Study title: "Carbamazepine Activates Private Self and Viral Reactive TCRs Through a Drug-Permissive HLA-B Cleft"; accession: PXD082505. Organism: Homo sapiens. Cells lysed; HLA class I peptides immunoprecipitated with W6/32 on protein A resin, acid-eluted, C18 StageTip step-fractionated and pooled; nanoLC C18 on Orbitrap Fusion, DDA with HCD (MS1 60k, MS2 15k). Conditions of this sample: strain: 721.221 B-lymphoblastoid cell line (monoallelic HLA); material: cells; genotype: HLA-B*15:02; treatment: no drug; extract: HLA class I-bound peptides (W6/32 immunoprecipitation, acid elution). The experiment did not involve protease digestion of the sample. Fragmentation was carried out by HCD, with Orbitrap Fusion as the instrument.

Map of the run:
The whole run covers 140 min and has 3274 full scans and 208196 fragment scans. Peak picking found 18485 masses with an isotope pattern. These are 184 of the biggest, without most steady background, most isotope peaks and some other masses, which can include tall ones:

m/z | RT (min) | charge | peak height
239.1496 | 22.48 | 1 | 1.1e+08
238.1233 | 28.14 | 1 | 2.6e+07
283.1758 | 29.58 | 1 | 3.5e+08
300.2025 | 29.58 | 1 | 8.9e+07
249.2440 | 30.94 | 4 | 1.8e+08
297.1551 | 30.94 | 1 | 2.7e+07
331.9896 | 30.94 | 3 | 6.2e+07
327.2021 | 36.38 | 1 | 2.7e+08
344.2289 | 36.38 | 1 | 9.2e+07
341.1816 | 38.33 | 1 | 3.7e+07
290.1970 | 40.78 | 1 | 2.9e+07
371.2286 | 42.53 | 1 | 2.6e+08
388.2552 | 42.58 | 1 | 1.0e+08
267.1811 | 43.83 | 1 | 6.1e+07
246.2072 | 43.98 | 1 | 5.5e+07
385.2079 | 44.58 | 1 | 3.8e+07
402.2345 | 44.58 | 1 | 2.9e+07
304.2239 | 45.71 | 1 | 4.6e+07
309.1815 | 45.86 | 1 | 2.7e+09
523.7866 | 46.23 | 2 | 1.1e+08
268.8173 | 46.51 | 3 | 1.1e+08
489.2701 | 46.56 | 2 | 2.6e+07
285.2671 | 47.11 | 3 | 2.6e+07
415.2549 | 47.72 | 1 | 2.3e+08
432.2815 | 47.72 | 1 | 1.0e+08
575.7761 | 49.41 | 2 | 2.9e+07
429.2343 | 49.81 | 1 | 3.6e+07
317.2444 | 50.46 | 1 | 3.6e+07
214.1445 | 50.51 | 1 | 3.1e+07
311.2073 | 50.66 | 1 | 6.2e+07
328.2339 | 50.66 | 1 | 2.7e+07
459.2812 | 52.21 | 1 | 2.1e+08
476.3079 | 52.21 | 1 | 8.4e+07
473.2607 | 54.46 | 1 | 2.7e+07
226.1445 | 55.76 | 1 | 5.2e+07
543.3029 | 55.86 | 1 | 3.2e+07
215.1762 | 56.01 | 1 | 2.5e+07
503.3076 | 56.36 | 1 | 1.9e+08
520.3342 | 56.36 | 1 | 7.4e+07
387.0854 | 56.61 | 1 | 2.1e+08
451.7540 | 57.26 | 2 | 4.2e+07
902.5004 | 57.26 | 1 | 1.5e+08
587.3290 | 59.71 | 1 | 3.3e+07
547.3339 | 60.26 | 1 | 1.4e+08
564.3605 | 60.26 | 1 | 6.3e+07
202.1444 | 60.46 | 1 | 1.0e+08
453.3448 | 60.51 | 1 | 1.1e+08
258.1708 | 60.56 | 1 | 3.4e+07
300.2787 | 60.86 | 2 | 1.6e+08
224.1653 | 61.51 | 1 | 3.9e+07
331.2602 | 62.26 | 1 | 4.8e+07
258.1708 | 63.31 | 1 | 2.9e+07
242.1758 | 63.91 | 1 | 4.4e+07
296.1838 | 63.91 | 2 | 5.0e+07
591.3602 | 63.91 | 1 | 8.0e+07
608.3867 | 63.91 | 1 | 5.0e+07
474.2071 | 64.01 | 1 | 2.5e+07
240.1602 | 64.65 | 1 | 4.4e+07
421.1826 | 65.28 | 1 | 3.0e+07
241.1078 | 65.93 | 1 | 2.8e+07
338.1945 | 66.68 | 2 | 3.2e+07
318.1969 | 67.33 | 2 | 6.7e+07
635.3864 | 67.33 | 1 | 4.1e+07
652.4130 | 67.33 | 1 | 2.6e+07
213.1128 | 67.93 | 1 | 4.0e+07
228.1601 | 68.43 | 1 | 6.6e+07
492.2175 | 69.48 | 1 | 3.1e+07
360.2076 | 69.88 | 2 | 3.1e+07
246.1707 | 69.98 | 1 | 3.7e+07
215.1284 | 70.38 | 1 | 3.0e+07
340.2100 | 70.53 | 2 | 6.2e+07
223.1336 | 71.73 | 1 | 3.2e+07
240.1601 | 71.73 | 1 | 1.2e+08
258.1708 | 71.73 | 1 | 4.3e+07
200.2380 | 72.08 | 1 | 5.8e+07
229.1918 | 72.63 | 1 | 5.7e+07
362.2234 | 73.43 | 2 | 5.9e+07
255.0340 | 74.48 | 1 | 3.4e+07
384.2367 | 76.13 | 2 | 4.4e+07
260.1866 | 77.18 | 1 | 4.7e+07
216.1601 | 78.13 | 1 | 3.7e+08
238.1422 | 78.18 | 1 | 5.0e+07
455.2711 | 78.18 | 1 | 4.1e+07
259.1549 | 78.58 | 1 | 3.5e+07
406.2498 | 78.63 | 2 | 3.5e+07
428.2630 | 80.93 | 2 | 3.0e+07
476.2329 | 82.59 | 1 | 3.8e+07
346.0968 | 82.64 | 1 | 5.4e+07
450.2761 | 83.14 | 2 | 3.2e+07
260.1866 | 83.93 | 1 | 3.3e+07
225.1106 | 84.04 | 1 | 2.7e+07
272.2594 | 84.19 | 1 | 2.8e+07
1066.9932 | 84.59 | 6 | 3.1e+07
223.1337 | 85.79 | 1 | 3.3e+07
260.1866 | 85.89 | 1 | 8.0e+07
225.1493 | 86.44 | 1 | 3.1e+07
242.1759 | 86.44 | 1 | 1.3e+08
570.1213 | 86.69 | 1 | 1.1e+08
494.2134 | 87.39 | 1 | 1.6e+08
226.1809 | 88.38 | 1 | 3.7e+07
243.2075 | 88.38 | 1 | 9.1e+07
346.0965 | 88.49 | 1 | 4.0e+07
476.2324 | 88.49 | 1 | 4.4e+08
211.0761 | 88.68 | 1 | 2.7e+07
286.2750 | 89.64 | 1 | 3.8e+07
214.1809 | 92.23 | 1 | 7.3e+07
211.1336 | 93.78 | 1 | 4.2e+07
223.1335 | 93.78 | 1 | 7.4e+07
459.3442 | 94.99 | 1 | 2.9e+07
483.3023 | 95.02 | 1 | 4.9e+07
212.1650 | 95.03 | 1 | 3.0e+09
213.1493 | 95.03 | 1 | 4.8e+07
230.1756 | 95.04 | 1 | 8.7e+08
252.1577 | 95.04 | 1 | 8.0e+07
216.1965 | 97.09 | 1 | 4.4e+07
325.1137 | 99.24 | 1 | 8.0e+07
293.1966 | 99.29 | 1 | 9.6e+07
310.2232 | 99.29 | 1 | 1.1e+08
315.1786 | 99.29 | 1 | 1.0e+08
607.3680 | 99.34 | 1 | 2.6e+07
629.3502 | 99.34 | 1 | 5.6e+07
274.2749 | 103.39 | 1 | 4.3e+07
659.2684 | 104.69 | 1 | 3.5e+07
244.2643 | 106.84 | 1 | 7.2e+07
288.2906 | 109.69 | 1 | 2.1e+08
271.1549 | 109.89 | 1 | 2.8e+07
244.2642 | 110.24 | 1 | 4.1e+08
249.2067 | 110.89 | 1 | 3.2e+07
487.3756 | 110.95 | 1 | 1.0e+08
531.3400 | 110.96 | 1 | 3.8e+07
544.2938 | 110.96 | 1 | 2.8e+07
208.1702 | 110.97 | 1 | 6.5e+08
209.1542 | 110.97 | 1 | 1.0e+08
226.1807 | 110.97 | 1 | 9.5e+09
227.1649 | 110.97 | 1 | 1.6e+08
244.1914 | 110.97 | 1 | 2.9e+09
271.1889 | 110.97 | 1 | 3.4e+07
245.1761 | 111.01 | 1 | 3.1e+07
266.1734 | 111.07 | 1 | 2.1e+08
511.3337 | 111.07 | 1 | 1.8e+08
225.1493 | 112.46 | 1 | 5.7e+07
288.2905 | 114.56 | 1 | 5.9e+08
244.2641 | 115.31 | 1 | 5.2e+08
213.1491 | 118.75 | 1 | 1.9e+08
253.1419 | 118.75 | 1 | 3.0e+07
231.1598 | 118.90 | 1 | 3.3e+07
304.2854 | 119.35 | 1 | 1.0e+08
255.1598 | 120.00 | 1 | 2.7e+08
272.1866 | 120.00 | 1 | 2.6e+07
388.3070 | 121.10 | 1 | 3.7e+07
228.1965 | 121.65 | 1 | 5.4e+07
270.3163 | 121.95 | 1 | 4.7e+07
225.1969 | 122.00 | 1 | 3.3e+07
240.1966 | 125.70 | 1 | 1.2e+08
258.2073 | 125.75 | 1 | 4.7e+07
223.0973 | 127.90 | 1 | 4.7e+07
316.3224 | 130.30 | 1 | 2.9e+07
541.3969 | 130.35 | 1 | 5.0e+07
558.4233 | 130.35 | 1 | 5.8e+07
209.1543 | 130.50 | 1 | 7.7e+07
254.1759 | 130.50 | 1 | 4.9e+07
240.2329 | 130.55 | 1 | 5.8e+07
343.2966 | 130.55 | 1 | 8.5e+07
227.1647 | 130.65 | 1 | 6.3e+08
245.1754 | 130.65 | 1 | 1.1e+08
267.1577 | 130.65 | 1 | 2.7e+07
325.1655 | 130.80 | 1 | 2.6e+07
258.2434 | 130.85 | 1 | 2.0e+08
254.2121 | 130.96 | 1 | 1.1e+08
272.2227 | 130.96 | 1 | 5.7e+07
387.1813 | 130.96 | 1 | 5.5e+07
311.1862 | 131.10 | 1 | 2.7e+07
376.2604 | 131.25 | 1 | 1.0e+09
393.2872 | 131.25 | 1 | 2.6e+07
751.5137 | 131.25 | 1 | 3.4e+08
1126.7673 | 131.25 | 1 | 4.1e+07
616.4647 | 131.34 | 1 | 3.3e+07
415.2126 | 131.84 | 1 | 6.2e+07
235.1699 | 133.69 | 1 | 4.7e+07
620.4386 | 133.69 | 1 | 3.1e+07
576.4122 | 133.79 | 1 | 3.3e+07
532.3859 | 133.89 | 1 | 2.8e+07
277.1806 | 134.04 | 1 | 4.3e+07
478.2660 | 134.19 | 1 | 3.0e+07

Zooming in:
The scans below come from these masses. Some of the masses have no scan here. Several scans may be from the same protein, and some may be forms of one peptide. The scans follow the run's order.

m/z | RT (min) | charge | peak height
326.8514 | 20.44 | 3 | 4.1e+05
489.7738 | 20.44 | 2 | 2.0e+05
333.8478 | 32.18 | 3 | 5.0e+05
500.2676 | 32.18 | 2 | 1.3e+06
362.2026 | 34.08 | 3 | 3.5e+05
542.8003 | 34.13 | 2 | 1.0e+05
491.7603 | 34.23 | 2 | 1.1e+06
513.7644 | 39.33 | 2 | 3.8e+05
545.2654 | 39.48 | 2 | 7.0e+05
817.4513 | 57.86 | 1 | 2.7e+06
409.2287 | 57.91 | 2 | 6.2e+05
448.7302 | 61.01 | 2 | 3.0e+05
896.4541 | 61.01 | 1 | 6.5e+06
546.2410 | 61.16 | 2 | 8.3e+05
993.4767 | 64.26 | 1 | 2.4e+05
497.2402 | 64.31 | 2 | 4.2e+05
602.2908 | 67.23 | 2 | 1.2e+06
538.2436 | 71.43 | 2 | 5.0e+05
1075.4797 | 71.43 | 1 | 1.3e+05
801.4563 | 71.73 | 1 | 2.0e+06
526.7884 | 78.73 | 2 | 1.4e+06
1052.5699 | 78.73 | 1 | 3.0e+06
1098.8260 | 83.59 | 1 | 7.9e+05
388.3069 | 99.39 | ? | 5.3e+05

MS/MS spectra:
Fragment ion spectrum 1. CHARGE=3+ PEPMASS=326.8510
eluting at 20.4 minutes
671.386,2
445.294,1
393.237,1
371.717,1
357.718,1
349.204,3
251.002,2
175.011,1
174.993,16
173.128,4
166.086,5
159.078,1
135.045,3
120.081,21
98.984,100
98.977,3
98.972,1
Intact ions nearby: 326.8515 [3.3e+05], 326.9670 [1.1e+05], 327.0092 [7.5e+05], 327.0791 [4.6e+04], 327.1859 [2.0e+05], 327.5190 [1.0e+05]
Candidates, best first:
#1 SIRAKDAAF 90%
Protein: Nuclear pore complex protein Nup85 (NUP85, Q9BW27)
Fragment annotation:
120.081 → Imm-F
166.086 → y1+
173.128 → a2+
371.717 → b7++
671.386 → b6+

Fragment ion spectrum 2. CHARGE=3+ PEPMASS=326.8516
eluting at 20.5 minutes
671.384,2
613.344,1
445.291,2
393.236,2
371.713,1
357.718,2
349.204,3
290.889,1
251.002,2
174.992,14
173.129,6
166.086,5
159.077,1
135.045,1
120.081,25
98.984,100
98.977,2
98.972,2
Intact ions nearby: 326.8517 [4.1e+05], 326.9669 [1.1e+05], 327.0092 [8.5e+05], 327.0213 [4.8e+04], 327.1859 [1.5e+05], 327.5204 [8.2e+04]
Same precursor as scan 1 and at about the same time. Shared peaks include scan 1's b6+, b7++ and y1+.
Candidates, best first:
#1 SIRAKDAAF 90%
Protein: Nuclear pore complex protein Nup85 (NUP85, Q9BW27)
Fragment annotation:
120.081 → Imm-F
166.086 → y1+
173.129 → a2+
371.713 → b7++
671.384 → b6+

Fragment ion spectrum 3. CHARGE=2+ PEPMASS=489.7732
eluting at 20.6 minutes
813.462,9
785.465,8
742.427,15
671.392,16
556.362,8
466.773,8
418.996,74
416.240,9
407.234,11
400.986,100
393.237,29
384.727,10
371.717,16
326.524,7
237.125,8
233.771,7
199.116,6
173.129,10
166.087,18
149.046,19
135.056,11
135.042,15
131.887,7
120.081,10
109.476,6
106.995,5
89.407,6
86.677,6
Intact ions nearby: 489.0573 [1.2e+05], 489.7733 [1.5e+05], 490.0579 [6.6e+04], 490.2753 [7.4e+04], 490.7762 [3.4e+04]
Same neutral mass as scan 1, at another charge and at about the same time. Shared peaks include scan 1's b6+, b7++ and y1+.
Candidates, best first:
#1 SIRAKDAAF 95%
Protein: Nuclear pore complex protein Nup85 (NUP85, Q9BW27)
Fragment annotation:
120.081 → Imm-F
166.087 → y1+
173.129 → a2+
237.125 → y2+
371.717 → b7++
407.234 → b8++
556.362 → b5+
671.392 → b6+
742.427 → b7+
785.465 → a8+
813.462 → b8+

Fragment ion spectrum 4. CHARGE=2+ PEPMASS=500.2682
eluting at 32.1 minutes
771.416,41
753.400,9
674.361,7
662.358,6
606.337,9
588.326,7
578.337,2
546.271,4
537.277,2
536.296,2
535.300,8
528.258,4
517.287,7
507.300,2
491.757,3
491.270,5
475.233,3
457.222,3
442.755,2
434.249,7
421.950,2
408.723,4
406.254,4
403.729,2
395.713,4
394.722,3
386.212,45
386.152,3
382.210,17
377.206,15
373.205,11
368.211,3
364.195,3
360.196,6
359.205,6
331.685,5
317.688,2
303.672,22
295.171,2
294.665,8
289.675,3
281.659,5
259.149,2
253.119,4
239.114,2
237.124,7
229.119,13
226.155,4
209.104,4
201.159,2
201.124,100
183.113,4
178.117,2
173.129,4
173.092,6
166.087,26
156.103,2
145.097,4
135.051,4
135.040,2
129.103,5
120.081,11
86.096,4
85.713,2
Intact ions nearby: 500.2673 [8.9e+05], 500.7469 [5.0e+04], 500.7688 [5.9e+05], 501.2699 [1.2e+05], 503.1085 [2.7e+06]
Candidates, best first:
#1 DLPKAHTAF 99%
Protein: Lanosterol synthase (LSS, P48449)
Fragment annotation:
86.096 → Imm-L/I
120.081 → Imm-F
145.097 → int TA-CO
166.087 → y1+
173.092 → int TA
201.124 → a2+
209.104 → int AH
226.155 → int PK
229.119 → b2+
237.124 → y2+
239.114 → int HT
331.685 → b6++
373.205 → b7-H2O++
377.206 → y7-H2O++
382.210 → b7++
386.212 → y7++
408.723 → b8-H2O++
434.249 → int PKAH
442.755 → y8++
457.222 → y4-H2O+
475.233 → y4+
491.757 → precursor-NH3++
507.300 → b5-H2O+
528.258 → y5-H2O+
535.300 → int PKAHT
546.271 → y5+
606.337 → int PKAHTA
662.358 → b6+
674.361 → y6+
753.400 → y7-H2O+
771.416 → y7+

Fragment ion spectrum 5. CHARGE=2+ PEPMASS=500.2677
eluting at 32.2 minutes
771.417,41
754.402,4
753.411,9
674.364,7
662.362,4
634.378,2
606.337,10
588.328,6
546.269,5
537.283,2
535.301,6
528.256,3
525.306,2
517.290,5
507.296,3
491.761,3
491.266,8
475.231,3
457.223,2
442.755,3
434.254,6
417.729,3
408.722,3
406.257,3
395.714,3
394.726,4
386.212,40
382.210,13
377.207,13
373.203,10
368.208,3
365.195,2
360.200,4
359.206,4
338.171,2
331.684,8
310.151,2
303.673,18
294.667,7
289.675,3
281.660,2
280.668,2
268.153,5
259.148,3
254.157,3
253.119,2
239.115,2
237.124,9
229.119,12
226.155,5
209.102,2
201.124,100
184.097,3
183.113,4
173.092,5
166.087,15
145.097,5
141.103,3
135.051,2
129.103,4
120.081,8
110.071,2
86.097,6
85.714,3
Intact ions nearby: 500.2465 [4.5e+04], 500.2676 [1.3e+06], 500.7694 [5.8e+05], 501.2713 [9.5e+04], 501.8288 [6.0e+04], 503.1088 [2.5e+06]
Same precursor as scan 4 and at about the same time. The peaks in common include that scan's y1+, y2+, y4+, y5+, y6+, y7+, y7++ and y8++.
Candidates, best first:
#1 DLPKAHTAF 99%
Protein: Lanosterol synthase (LSS, P48449)
Fragment annotation:
86.097 → Imm-L/I
110.071 → Imm-H
120.081 → Imm-F
145.097 → int TA-CO
166.087 → y1+
173.092 → int TA
201.124 → a2+
209.102 → int AH
226.155 → int PK
229.119 → b2+
237.124 → y2+
239.115 → int HT
310.151 → int AHT
331.684 → b6++
338.171 → y3+
373.203 → b7-H2O++
377.207 → y7-H2O++
382.210 → b7++
386.212 → y7++
408.722 → b8-H2O++
417.729 → b8++
434.254 → int PKAH
442.755 → y8++
457.223 → y4-H2O+
475.231 → y4+
491.266 → precursor-H2O++
507.296 → b5-H2O+
525.306 → b5+
528.256 → y5-H2O+
535.301 → int PKAHT
546.269 → y5+
606.337 → int PKAHTA
662.362 → b6+
674.364 → y6+
753.411 → y7-H2O+
771.417 → y7+

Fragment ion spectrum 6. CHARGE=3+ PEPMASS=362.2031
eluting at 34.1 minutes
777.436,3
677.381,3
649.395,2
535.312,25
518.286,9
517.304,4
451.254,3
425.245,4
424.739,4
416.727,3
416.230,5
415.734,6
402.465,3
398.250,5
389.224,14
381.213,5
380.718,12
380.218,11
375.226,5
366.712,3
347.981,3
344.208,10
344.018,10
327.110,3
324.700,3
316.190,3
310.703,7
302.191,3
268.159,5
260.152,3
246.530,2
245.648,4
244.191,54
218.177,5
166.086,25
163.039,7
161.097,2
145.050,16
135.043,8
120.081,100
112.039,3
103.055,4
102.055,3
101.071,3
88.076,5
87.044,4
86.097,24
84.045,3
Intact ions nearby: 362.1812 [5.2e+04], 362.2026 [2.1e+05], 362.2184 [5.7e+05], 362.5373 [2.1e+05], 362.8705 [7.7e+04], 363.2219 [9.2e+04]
Candidates, best first:
#1 QLRHIEAAF 99%
Protein: Protein transport protein Sec23B (SEC23B, Q15437)
Fragment annotation:
84.045 → Imm-E-H2O
86.097 → Imm-L/I
101.071 → a1+
102.055 → Imm-E
120.081 → Imm-F
166.086 → y1+
268.159 → b4++
316.190 → b5-NH3++
324.700 → b5++
380.218 → b6-H2O++
389.224 → b6++
398.250 → b3+
415.734 → b7-H2O++
416.230 → b7-NH3++
424.739 → b7++
425.245 → b7++ isotope
451.254 → b8-H2O++
517.304 → b4-H2O+
518.286 → b4-NH3+
535.312 → b4+
777.436 → b6+

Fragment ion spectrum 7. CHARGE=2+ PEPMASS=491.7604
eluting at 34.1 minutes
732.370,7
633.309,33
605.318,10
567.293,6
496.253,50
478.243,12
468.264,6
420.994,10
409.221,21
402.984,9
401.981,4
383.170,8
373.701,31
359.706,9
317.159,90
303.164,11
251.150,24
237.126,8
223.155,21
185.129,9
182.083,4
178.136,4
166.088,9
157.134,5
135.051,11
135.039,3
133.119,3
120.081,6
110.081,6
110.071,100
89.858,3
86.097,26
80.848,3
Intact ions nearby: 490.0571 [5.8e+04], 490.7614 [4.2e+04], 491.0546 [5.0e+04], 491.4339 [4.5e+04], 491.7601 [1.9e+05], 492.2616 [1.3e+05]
Candidates, best first:
#1 HLSSAHLAF 95%
Protein: Voltage-gated purine nucleotide uniporter SLC17A9 (SLC17A9, Q9BYT1)
Fragment annotation:
86.097 → Imm-L/I
110.071 → Imm-H
120.081 → Imm-F
157.134 → int LA-CO
166.088 → y1+
185.129 → int LA
223.155 → a2+
237.126 → y2+
251.150 → b2+
317.159 → b6++
373.701 → b7++
383.170 → int SSAH
409.221 → b8++
478.243 → b5-H2O+
496.253 → b5+
605.318 → a6+
633.309 → b6+
732.370 → y7+

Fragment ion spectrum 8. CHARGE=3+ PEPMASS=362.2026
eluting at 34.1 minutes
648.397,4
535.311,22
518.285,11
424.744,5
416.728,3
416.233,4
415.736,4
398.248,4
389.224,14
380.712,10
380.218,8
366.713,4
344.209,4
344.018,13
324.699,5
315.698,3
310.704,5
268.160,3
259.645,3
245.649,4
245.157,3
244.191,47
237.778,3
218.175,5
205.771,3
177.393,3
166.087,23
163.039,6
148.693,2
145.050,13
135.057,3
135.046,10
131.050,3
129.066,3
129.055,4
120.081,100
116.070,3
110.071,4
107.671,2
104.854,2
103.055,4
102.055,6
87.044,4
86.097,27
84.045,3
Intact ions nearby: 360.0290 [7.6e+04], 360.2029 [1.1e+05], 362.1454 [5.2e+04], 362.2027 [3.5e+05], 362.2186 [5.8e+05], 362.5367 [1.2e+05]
The same precursor as scan 6 and at about the same time. Shared peaks include that scan's b3+, b4+, b4++, b5++, b6++, b7++ and y1+.
Candidates, best first:
#1 QLRHIEAAF 99%
Protein: Protein transport protein Sec23B (SEC23B, Q15437)
Fragment annotation:
84.045 → Imm-E-H2O
86.097 → Imm-L/I
102.055 → Imm-E
110.071 → Imm-H
120.081 → Imm-F
166.087 → y1+
259.645 → b4-NH3++
268.160 → b4++
315.698 → b5-H2O++
324.699 → b5++
380.218 → b6-H2O++
380.712 → b6-NH3++
389.224 → b6++
398.248 → b3+
415.736 → b7-H2O++
416.233 → b7-NH3++
424.744 → b7++
518.285 → b4-NH3+
535.311 → b4+
648.397 → b5+

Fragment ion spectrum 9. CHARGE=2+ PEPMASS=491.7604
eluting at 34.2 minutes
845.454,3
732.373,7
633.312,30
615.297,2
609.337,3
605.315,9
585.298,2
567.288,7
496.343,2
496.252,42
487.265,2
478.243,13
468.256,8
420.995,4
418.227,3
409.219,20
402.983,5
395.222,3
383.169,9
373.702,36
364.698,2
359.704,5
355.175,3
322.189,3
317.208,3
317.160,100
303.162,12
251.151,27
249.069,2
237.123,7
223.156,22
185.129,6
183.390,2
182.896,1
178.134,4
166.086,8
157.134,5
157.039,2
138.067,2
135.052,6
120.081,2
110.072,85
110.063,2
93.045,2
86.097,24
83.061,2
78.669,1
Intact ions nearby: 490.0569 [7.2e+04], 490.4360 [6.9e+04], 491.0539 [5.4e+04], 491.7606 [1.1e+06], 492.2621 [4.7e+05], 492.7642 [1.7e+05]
Same precursor as scan 7 and at about the same time. Shared peaks include scan 7's b5+, b6+, b6++, b7++, b8++, y1+, y2+ and y7+.
Candidates, best first:
#1 HLSSAHLAF 99%
Protein: Voltage-gated purine nucleotide uniporter SLC17A9 (SLC17A9, Q9BYT1)
Fragment annotation:
86.097 → Imm-L/I
110.072 → Imm-H
120.081 → Imm-F
157.134 → int LA-CO
166.086 → y1+
185.129 → int LA
223.156 → a2+
237.123 → y2+
251.151 → b2+
317.160 → b6++
322.189 → int AHL
364.698 → b7-H2O++
373.702 → b7++
383.169 → int SSAH
409.219 → b8++
468.256 → a5+
478.243 → b5-H2O+
487.265 → y4+
496.252 → b5+
605.315 → a6+
615.297 → b6-H2O+
633.312 → b6+
732.373 → y7+
845.454 → y8+

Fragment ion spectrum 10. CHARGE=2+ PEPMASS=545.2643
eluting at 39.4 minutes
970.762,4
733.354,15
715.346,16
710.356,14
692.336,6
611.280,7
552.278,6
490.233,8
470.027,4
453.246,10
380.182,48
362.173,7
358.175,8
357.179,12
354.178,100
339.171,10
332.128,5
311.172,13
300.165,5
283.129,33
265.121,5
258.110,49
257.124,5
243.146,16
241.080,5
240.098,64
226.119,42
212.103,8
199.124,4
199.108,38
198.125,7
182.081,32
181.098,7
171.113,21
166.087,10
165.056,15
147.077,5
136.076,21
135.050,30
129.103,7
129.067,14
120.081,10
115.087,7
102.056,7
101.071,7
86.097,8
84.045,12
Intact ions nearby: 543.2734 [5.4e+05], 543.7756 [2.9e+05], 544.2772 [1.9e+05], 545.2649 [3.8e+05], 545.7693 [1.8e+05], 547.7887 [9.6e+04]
Candidates, best first:
#1 EQVPQQPTY 99%
Protein: Growth factor receptor-bound protein 2 (GRB2, P62993)
Fragment annotation:
84.045 → Imm-E-H2O
101.071 → Imm-Q
102.056 → a1+
136.076 → Imm-Y
171.113 → int PT-CO
181.098 → int PT-H2O
182.081 → y1+
198.125 → int PQ-CO
199.108 → int PT
226.119 → int PQ
240.098 → b2-H2O+
241.080 → b2-NH3+
257.124 → int QQ
258.110 → b2+
265.121 → y2-H2O+
283.129 → y2+
339.171 → b3-H2O+
354.178 → int PQQ
357.179 → b3+
362.173 → y3-H2O+
380.182 → y3+
453.246 → int QVPQ
490.233 → y4-H2O+
552.278 → int PQQPT
692.336 → b6-H2O+
710.356 → b6+
715.346 → y6-H2O+
733.354 → y6+

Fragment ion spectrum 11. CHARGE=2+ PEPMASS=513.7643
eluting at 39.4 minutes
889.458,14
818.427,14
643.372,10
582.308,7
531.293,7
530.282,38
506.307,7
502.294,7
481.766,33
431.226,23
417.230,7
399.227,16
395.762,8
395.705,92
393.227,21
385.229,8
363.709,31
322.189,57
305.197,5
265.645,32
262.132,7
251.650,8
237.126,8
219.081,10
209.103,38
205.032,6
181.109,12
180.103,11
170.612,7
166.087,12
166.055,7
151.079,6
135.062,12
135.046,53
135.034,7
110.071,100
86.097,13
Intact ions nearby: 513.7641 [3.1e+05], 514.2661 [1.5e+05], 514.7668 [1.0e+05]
Candidates, best first:
#1 HAALHLM[+15.9949]AF 99%
Protein: Lysosomal membrane ascorbate-dependent ferrireductase CYB561A3 (CYB561A3, Q8NBI2)
Fragment annotation:
86.097 → Imm-L/I
110.071 → Imm-H
166.087 → y1+
181.109 → a2+
209.103 → b2+
219.081 → int M[+15.9949]A
237.126 → y2+
262.132 → b3-H2O+
265.645 → b5++
322.189 → b6++
393.227 → b4+
395.705 → b7++
431.226 → b8++
481.766 → precursor-CH4SO++
502.294 → a5+
530.282 → b5+
643.372 → b6+
818.427 → y7+
889.458 → y8+

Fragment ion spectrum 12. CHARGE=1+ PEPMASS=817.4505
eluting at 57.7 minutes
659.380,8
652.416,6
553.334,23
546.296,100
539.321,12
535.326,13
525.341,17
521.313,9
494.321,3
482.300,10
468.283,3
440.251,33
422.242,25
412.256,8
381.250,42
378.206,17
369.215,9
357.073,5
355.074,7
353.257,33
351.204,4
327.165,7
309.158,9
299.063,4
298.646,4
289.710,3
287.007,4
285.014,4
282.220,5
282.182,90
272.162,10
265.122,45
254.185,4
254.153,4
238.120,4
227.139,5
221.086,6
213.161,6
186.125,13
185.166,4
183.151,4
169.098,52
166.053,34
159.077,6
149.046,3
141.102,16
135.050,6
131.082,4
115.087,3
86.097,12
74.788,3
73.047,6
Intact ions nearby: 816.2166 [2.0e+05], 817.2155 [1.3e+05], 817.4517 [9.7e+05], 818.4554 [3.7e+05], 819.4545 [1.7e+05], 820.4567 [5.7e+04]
Candidates, best first:
#1 SALPALVM[+15.9949] 99%
Protein: Large ribosomal subunit protein uL4 (RPL4, P36578)
Fragment annotation:
86.097 → Imm-L/I
131.082 → a2+
141.102 → int PA-CO
159.077 → b2+
166.053 → y1+
169.098 → int PA
185.166 → int LV-CO
213.161 → int LV
265.122 → y2+
272.162 → b3+
282.182 → int ALP
351.204 → b4-H2O+
369.215 → b4+
378.206 → y3+
381.250 → int PALV
412.256 → a5+
422.242 → b5-H2O+
440.251 → b5+
482.300 → y5-CH4SO+
525.341 → a6+
535.326 → b6-H2O+
546.296 → y5+
553.334 → b6+
659.380 → y6+

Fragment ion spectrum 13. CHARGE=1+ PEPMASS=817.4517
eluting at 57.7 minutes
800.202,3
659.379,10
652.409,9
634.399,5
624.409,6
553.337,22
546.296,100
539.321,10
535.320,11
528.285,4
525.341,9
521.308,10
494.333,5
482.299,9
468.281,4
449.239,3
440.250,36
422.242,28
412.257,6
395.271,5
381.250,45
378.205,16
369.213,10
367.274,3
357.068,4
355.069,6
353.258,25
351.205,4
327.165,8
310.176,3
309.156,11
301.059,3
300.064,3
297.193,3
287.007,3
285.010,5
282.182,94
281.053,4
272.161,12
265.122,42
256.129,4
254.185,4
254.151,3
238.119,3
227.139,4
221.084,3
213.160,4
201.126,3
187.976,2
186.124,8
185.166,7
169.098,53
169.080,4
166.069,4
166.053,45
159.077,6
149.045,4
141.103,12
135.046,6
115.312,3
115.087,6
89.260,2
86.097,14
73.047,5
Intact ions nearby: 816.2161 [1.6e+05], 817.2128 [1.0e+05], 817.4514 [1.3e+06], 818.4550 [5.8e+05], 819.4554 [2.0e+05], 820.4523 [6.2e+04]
The same precursor as scan 12 and at about the same time. The peaks in common include that scan's b4+, b5+, b6+, y1+, y2+, y3+, y5+ and y6+.
Candidates, best first:
#1 SALPALVM[+15.9949] 99%
Protein: Large ribosomal subunit protein uL4 (RPL4, P36578)
Fragment annotation:
86.097 → Imm-L/I
141.103 → int PA-CO
159.077 → b2+
166.053 → y1+
169.098 → int PA
185.166 → int LV-CO
201.126 → y2-CH4SO+
213.160 → int LV
265.122 → y2+
272.161 → b3+
282.182 → int ALP
351.205 → b4-H2O+
369.213 → b4+
378.205 → y3+
381.250 → int PALV
412.257 → a5+
422.242 → b5-H2O+
440.250 → b5+
449.239 → y4+
482.299 → y5-CH4SO+
525.341 → a6+
535.320 → b6-H2O+
546.296 → y5+
553.337 → b6+
624.409 → a7+
634.399 → b7-H2O+
652.409 → b7+
659.379 → y6+

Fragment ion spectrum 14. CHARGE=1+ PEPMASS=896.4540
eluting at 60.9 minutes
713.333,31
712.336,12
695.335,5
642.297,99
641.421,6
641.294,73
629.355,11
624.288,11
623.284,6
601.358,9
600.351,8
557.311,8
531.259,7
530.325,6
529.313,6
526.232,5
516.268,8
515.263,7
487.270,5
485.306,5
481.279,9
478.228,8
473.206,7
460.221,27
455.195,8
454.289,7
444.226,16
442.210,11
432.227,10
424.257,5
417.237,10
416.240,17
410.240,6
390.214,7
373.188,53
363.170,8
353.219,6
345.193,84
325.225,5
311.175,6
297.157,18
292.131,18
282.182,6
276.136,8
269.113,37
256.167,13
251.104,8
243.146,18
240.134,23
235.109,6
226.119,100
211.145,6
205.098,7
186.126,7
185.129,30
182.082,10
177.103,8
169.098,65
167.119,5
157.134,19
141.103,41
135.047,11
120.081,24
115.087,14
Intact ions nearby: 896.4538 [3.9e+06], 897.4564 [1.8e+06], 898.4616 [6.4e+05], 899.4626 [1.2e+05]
Candidates, best first:
#1 ALAPAGFSY 99%
Protein: Histone-lysine N-methyltransferase, H3 lysine-79 specific (DOT1L, Q8TEK3)
Fragment annotation:
120.081 → Imm-F
157.134 → a2+
182.082 → y1+
185.129 → b2+
226.119 → int PAG
240.134 → int APA
251.104 → y2-H2O+
256.167 → b3+
269.113 → y2+
276.136 → int AGF
282.182 → int LAP
292.131 → int GFS
297.157 → int APAG
325.225 → a4+
353.219 → b4+
363.170 → int AGFS
373.188 → int PAGF
424.257 → b5+
455.195 → y4-H2O+
460.221 → int PAGFS
473.206 → y4+
481.279 → b6+
526.232 → y5-H2O+
623.284 → y6-H2O+
641.294 → y6+
712.336 → y7+

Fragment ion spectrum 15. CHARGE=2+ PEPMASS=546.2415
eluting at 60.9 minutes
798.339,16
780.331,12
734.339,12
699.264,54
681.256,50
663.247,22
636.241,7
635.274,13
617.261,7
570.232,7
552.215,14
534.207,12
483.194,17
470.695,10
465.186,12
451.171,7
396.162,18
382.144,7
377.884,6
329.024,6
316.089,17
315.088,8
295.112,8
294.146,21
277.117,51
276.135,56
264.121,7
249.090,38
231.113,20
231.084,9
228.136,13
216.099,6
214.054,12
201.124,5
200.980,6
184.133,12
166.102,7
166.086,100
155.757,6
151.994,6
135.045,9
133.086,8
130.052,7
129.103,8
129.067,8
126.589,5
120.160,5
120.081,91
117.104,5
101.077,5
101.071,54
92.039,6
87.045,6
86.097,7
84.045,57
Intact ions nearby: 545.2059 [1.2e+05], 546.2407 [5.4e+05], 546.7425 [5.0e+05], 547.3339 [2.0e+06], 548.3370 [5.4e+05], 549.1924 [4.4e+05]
Candidates, best first:
#1 TM[+15.9949]FSSEVQF 99%
Protein: ATP-citrate synthase (ACLY, P53396)
Fragment annotation:
84.045 → Imm-E-H2O
101.071 → Imm-Q
120.081 → Imm-F
166.086 → y1+
228.136 → int VQ
231.084 → b2-H2O+
249.090 → b2+
276.135 → y2-H2O+
277.117 → y2-NH3+
294.146 → y2+
295.112 → int M[+15.9949]F
382.144 → int M[+15.9949]FS
396.162 → b3+
465.186 → b4-H2O+
483.194 → b4+
552.215 → b5-H2O+
570.232 → b5+
635.274 → b6-CH4SO+
681.256 → b6-H2O+
699.264 → b6+
734.339 → b7-CH4SO+
780.331 → b7-H2O+
798.339 → b7+

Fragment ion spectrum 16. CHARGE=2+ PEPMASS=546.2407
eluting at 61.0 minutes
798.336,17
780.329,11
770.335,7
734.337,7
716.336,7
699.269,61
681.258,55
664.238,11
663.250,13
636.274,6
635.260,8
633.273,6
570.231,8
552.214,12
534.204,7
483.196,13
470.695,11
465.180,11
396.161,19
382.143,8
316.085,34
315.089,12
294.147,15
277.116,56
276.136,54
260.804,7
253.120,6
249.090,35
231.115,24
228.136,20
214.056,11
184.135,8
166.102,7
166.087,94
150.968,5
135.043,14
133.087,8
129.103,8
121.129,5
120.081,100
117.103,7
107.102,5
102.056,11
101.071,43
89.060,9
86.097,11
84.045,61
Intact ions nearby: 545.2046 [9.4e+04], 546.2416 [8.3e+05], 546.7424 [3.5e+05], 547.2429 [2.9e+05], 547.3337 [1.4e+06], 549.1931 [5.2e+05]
The same precursor as scan 15 and at about the same time. Recurring here: that scan's b2+, b3+, b4+, b5+, b6+, b7+, y1+ and y2+.
Candidates, best first:
#1 TM[+15.9949]FSSEVQF 99%
Protein: ATP-citrate synthase (ACLY, P53396)
Fragment annotation:
84.045 → Imm-E-H2O
101.071 → Imm-Q
102.056 → Imm-E
120.081 → Imm-F
166.087 → y1+
228.136 → int VQ
249.090 → b2+
276.136 → y2-H2O+
277.116 → y2-NH3+
294.147 → y2+
382.143 → int M[+15.9949]FS
396.161 → b3+
465.180 → b4-H2O+
483.196 → b4+
552.214 → b5-H2O+
570.231 → b5+
681.258 → b6-H2O+
699.269 → b6+
734.337 → b7-CH4SO+
780.329 → b7-H2O+
798.336 → b7+

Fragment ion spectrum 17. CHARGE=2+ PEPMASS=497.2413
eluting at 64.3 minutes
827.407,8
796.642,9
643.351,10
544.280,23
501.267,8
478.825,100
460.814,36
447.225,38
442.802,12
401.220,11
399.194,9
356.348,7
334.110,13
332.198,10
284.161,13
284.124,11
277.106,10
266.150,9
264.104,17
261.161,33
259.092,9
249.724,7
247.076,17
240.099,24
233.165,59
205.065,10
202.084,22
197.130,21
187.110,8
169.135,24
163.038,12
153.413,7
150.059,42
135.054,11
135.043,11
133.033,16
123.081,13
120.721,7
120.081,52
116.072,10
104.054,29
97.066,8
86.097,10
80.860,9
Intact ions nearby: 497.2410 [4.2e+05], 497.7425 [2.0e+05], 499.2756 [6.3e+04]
Candidates, best first:
#1 FLADPVSNM 99%
Protein: Protein YIF1B (YIF1B, Q5BJH7)
Fragment annotation:
86.097 → Imm-L/I
104.054 → Imm-M
120.081 → Imm-F
150.059 → y1+
169.135 → int PV-CO
187.110 → int VS
197.130 → int PV
202.084 → int SN
233.165 → a2+
247.076 → y2-NH3+
261.161 → b2+
264.104 → y2+
266.150 → int PVS-H2O
284.124 → int ADP
284.161 → int PVS
332.198 → b3+
334.110 → y3-NH3+
447.225 → b4+
544.280 → b5+
643.351 → b6+
827.407 → b8-NH3+

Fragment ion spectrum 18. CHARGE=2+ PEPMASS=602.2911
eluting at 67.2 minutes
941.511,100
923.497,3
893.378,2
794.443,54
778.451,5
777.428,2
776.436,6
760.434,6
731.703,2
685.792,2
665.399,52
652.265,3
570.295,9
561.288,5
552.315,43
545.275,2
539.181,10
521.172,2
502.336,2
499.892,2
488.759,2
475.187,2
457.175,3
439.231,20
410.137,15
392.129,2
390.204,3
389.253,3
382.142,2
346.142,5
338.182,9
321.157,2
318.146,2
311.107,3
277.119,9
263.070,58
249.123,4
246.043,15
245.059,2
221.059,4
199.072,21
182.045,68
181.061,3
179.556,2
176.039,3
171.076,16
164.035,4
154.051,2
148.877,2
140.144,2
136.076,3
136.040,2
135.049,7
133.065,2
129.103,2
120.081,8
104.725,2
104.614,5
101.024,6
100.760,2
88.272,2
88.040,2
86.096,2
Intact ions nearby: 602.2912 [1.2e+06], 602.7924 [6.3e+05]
Candidates, best first:
#1 DM[+15.9949]FEILTRY 99%
Protein: Myotubularin (MTM1, Q13496)
Fragment annotation:
86.096 → Imm-L/I
88.040 → a1+
120.081 → Imm-F
136.076 → Imm-Y
199.072 → b2-CH4SO+
245.059 → b2-H2O+
249.123 → int FE-CO
263.070 → b2+
277.119 → int FE
321.157 → y2-NH3+
338.182 → y2+
346.142 → b3-CH4SO+
382.142 → a3+
390.204 → int FEI
392.129 → b3-H2O+
410.137 → b3+
439.231 → y3+
475.187 → b4-CH4SO+
521.172 → b4-H2O+
539.181 → b4+
552.315 → y4+
570.295 → precursor-CH4SO++
652.265 → b5+
665.399 → y5+
776.436 → y6-H2O+
794.443 → y6+
923.497 → y7-H2O+
941.511 → y7+

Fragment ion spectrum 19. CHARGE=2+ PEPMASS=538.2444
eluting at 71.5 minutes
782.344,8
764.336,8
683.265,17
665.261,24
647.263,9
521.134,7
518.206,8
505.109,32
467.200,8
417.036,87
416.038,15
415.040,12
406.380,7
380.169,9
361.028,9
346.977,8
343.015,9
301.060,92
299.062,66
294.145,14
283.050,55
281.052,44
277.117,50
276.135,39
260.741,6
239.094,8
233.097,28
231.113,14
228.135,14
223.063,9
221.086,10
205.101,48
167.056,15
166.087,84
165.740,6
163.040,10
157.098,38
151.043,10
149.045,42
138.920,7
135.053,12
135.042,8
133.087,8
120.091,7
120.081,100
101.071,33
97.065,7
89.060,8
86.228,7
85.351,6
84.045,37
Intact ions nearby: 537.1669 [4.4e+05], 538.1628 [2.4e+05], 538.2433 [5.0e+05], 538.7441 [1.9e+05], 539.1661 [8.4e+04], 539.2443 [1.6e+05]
Relative to scan 16, this peptide measures about 15.99 Da lighter. Shared peaks include scan 16's y1+ and y2+. Shifted by that mass: that scan's b2+ to 233.097, b3+ to 380.169, b4+ to 467.200, b6+ to 683.265, b7+ to 782.344.
Candidates, best first:
#1 TMFSSEVQF 99%
Protein: ATP-citrate synthase (ACLY, P53396)
Fragment annotation:
84.045 → Imm-E-H2O
101.071 → Imm-Q
120.081 → Imm-F
166.087 → y1+
205.101 → a2+
233.097 → b2+
276.135 → y2-H2O+
277.117 → y2-NH3+
294.145 → y2+
380.169 → b3+
467.200 → b4+
665.261 → b6-H2O+
683.265 → b6+
764.336 → b7-H2O+
782.344 → b7+

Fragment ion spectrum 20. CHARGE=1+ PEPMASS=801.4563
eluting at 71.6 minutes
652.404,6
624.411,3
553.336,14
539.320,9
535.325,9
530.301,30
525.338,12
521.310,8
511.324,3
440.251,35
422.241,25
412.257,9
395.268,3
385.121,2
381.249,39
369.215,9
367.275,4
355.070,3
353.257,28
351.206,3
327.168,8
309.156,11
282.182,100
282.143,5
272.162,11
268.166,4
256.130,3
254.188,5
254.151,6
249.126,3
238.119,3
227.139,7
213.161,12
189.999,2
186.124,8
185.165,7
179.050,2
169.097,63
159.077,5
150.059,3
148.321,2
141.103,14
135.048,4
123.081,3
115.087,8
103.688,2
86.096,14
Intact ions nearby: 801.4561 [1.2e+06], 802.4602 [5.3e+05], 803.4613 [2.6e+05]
Compared with scan 12, this peptide measures about 15.99 Da lighter. Recurring here: scan 12's b2+, b3+, b4+, b5+ and b6+. Shifted by that mass: scan 12's y1+ to 150.059, y2+ to 249.126, y5+ to 530.301.
Candidates, best first:
#1 SALPALVM 98%
Protein: Large ribosomal subunit protein uL4 (RPL4, P36578)
Fragment annotation:
86.096 → Imm-L/I
150.059 → y1+
159.077 → b2+
249.126 → y2+
272.162 → b3+
282.182 → int ALP
351.206 → b4-H2O+
369.215 → b4+
381.249 → int PALV
395.268 → int LPAL
412.257 → a5+
422.241 → b5-H2O+
440.251 → b5+
525.338 → a6+
530.301 → y5+
535.325 → b6-H2O+
553.336 → b6+
624.411 → a7+
652.404 → b7+

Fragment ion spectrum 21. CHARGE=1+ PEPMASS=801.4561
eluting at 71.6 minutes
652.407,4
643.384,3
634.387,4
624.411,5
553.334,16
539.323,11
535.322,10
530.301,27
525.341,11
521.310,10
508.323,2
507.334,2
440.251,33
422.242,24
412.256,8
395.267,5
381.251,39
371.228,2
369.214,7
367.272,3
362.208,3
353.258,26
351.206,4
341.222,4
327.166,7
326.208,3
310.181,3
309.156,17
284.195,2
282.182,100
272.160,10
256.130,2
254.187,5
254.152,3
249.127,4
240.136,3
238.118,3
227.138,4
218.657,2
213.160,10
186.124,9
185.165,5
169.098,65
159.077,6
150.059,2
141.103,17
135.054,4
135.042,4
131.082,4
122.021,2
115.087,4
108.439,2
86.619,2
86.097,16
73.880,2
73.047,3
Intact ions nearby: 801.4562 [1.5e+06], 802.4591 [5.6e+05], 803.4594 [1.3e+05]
The same precursor as scan 20 and at about the same time. The peaks in common include scan 20's b3+, b4+, b5+, b6+, b7+, y1+, y2+ and y5+.
Candidates, best first:
#1 SALPALVM 98%
Protein: Large ribosomal subunit protein uL4 (RPL4, P36578)
Fragment annotation:
86.097 → Imm-L/I
131.082 → a2+
150.059 → y1+
159.077 → b2+
249.127 → y2+
272.160 → b3+
282.182 → int ALP
284.195 → int ALV
341.222 → a4+
351.206 → b4-H2O+
362.208 → y3+
369.214 → b4+
381.251 → int PALV
395.267 → int LPAL
412.256 → a5+
422.242 → b5-H2O+
440.251 → b5+
525.341 → a6+
530.301 → y5+
535.322 → b6-H2O+
553.334 → b6+
624.411 → a7+
634.387 → b7-H2O+
643.384 → y6+
652.407 → b7+

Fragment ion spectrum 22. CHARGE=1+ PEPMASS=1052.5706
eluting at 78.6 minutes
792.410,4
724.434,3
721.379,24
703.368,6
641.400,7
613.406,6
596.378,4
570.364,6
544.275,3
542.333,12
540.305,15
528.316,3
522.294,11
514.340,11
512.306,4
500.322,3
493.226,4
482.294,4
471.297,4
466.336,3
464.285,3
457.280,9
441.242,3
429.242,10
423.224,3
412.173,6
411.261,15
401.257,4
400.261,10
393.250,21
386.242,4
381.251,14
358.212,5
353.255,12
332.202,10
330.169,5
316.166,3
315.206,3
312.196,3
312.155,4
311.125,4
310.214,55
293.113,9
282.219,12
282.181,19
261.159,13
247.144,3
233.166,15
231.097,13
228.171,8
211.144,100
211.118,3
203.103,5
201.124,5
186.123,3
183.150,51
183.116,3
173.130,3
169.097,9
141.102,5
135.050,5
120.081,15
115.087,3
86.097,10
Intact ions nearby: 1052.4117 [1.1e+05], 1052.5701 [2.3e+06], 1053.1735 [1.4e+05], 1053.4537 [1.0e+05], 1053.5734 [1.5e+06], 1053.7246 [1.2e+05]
Candidates, best first:
#1 FLAPLVTEY 99%
Protein: Sodium channel and clathrin linker 1 (SCLT1, Q96NL6)
Fragment annotation:
86.097 → Imm-L/I
120.081 → Imm-F
233.166 → a2+
261.159 → b2+
282.181 → int LAP
293.113 → y2-H2O+
310.214 → int PLV
311.125 → y2+
332.202 → b3+
381.251 → int APLV
401.257 → a4+
411.261 → int PLVT
412.173 → y3+
429.242 → b4+
493.226 → y4-H2O+
514.340 → a5+
540.305 → int PLVTE
542.333 → b5+
613.406 → a6+
641.400 → b6+
703.368 → y6-H2O+
721.379 → y6+
724.434 → b7-H2O+
792.410 → y7+

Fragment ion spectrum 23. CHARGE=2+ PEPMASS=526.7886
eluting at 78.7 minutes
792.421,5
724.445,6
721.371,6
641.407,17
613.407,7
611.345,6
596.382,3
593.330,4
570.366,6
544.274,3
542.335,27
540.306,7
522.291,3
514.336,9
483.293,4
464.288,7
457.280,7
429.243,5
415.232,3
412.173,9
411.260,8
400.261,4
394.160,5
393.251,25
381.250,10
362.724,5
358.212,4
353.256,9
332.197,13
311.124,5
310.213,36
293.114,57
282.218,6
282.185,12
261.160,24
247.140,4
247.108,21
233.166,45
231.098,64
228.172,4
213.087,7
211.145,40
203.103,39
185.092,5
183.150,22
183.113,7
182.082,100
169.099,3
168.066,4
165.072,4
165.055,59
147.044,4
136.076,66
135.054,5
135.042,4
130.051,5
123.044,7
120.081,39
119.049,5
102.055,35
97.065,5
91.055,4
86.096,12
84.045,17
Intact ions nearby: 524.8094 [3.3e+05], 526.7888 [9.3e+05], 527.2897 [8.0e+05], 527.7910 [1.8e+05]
The same neutral mass as scan 22, in a different charge state and at about the same time. The peaks in common include that scan's b3+, b4+, b5+, b6+, y2+, y3+, y6+ and y7+.
Candidates, best first:
#1 FLAPLVTEY 99%
Protein: Sodium channel and clathrin linker 1 (SCLT1, Q96NL6)
Fragment annotation:
84.045 → Imm-E-H2O
86.096 → Imm-L/I
102.055 → Imm-E
120.081 → Imm-F
136.076 → Imm-Y
169.099 → int AP
182.082 → y1+
183.150 → int PL-CO
203.103 → int TE-CO
211.145 → int PL
213.087 → int TE-H2O
231.098 → int TE
233.166 → a2+
261.160 → b2+
293.114 → y2-H2O+
310.213 → int PLV
311.124 → y2+
332.197 → b3+
381.250 → int APLV
394.160 → y3-H2O+
411.260 → int PLVT
412.173 → y3+
429.243 → b4+
514.336 → a5+
540.306 → int PLVTE
542.335 → b5+
613.407 → a6+
641.407 → b6+
721.371 → y6+
724.445 → b7-H2O+
792.421 → y7+

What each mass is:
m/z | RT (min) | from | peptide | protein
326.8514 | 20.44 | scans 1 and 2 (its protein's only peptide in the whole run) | SIRAKDAAF | NUP85 (rests on one peptide)
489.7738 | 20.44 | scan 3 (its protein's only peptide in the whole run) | SIRAKDAAF | NUP85 (rests on one peptide)
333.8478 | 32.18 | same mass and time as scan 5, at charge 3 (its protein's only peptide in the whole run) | DLPKAHTAF | LSS (rests on one peptide)
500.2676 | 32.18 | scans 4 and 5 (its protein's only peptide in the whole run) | DLPKAHTAF | LSS (rests on one peptide)
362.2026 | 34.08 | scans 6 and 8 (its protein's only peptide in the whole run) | QLRHIEAAF | SEC23B (rests on one peptide)
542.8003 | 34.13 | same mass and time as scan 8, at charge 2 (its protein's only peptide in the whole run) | QLRHIEAAF | SEC23B (rests on one peptide)
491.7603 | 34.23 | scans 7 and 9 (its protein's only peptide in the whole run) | HLSSAHLAF | SLC17A9 (rests on one peptide)
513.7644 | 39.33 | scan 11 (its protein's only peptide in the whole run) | HAALHLM[+15.9949]AF | CYB561A3 (rests on one peptide)
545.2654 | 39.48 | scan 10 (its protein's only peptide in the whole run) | EQVPQQPTY | GRB2 (rests on one peptide)
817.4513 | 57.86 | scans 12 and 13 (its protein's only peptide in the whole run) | SALPALVM[+15.9949] | RPL4 (rests on one peptide)
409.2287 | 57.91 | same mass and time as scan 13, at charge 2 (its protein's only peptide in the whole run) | SALPALVM[+15.9949] | RPL4 (rests on one peptide)
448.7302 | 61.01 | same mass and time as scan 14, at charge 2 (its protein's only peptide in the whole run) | ALAPAGFSY | DOT1L (rests on one peptide)
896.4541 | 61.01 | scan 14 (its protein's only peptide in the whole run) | ALAPAGFSY | DOT1L (rests on one peptide)
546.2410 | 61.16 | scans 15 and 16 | TM[+15.9949]FSSEVQF | ACLY
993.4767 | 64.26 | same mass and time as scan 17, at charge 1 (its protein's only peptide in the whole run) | FLADPVSNM | YIF1B (rests on one peptide)
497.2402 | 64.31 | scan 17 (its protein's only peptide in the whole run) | FLADPVSNM | YIF1B (rests on one peptide)
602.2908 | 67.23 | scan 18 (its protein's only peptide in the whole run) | DM[+15.9949]FEILTRY | MTM1 (rests on one peptide)
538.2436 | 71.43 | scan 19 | TMFSSEVQF | ACLY
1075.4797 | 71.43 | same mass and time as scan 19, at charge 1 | TMFSSEVQF | ACLY
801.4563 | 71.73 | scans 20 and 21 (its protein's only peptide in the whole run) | SALPALVM | RPL4 (rests on one peptide)
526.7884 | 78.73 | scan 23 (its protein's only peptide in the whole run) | FLAPLVTEY | SCLT1 (rests on one peptide)
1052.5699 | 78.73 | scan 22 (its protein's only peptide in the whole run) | FLAPLVTEY | SCLT1 (rests on one peptide)
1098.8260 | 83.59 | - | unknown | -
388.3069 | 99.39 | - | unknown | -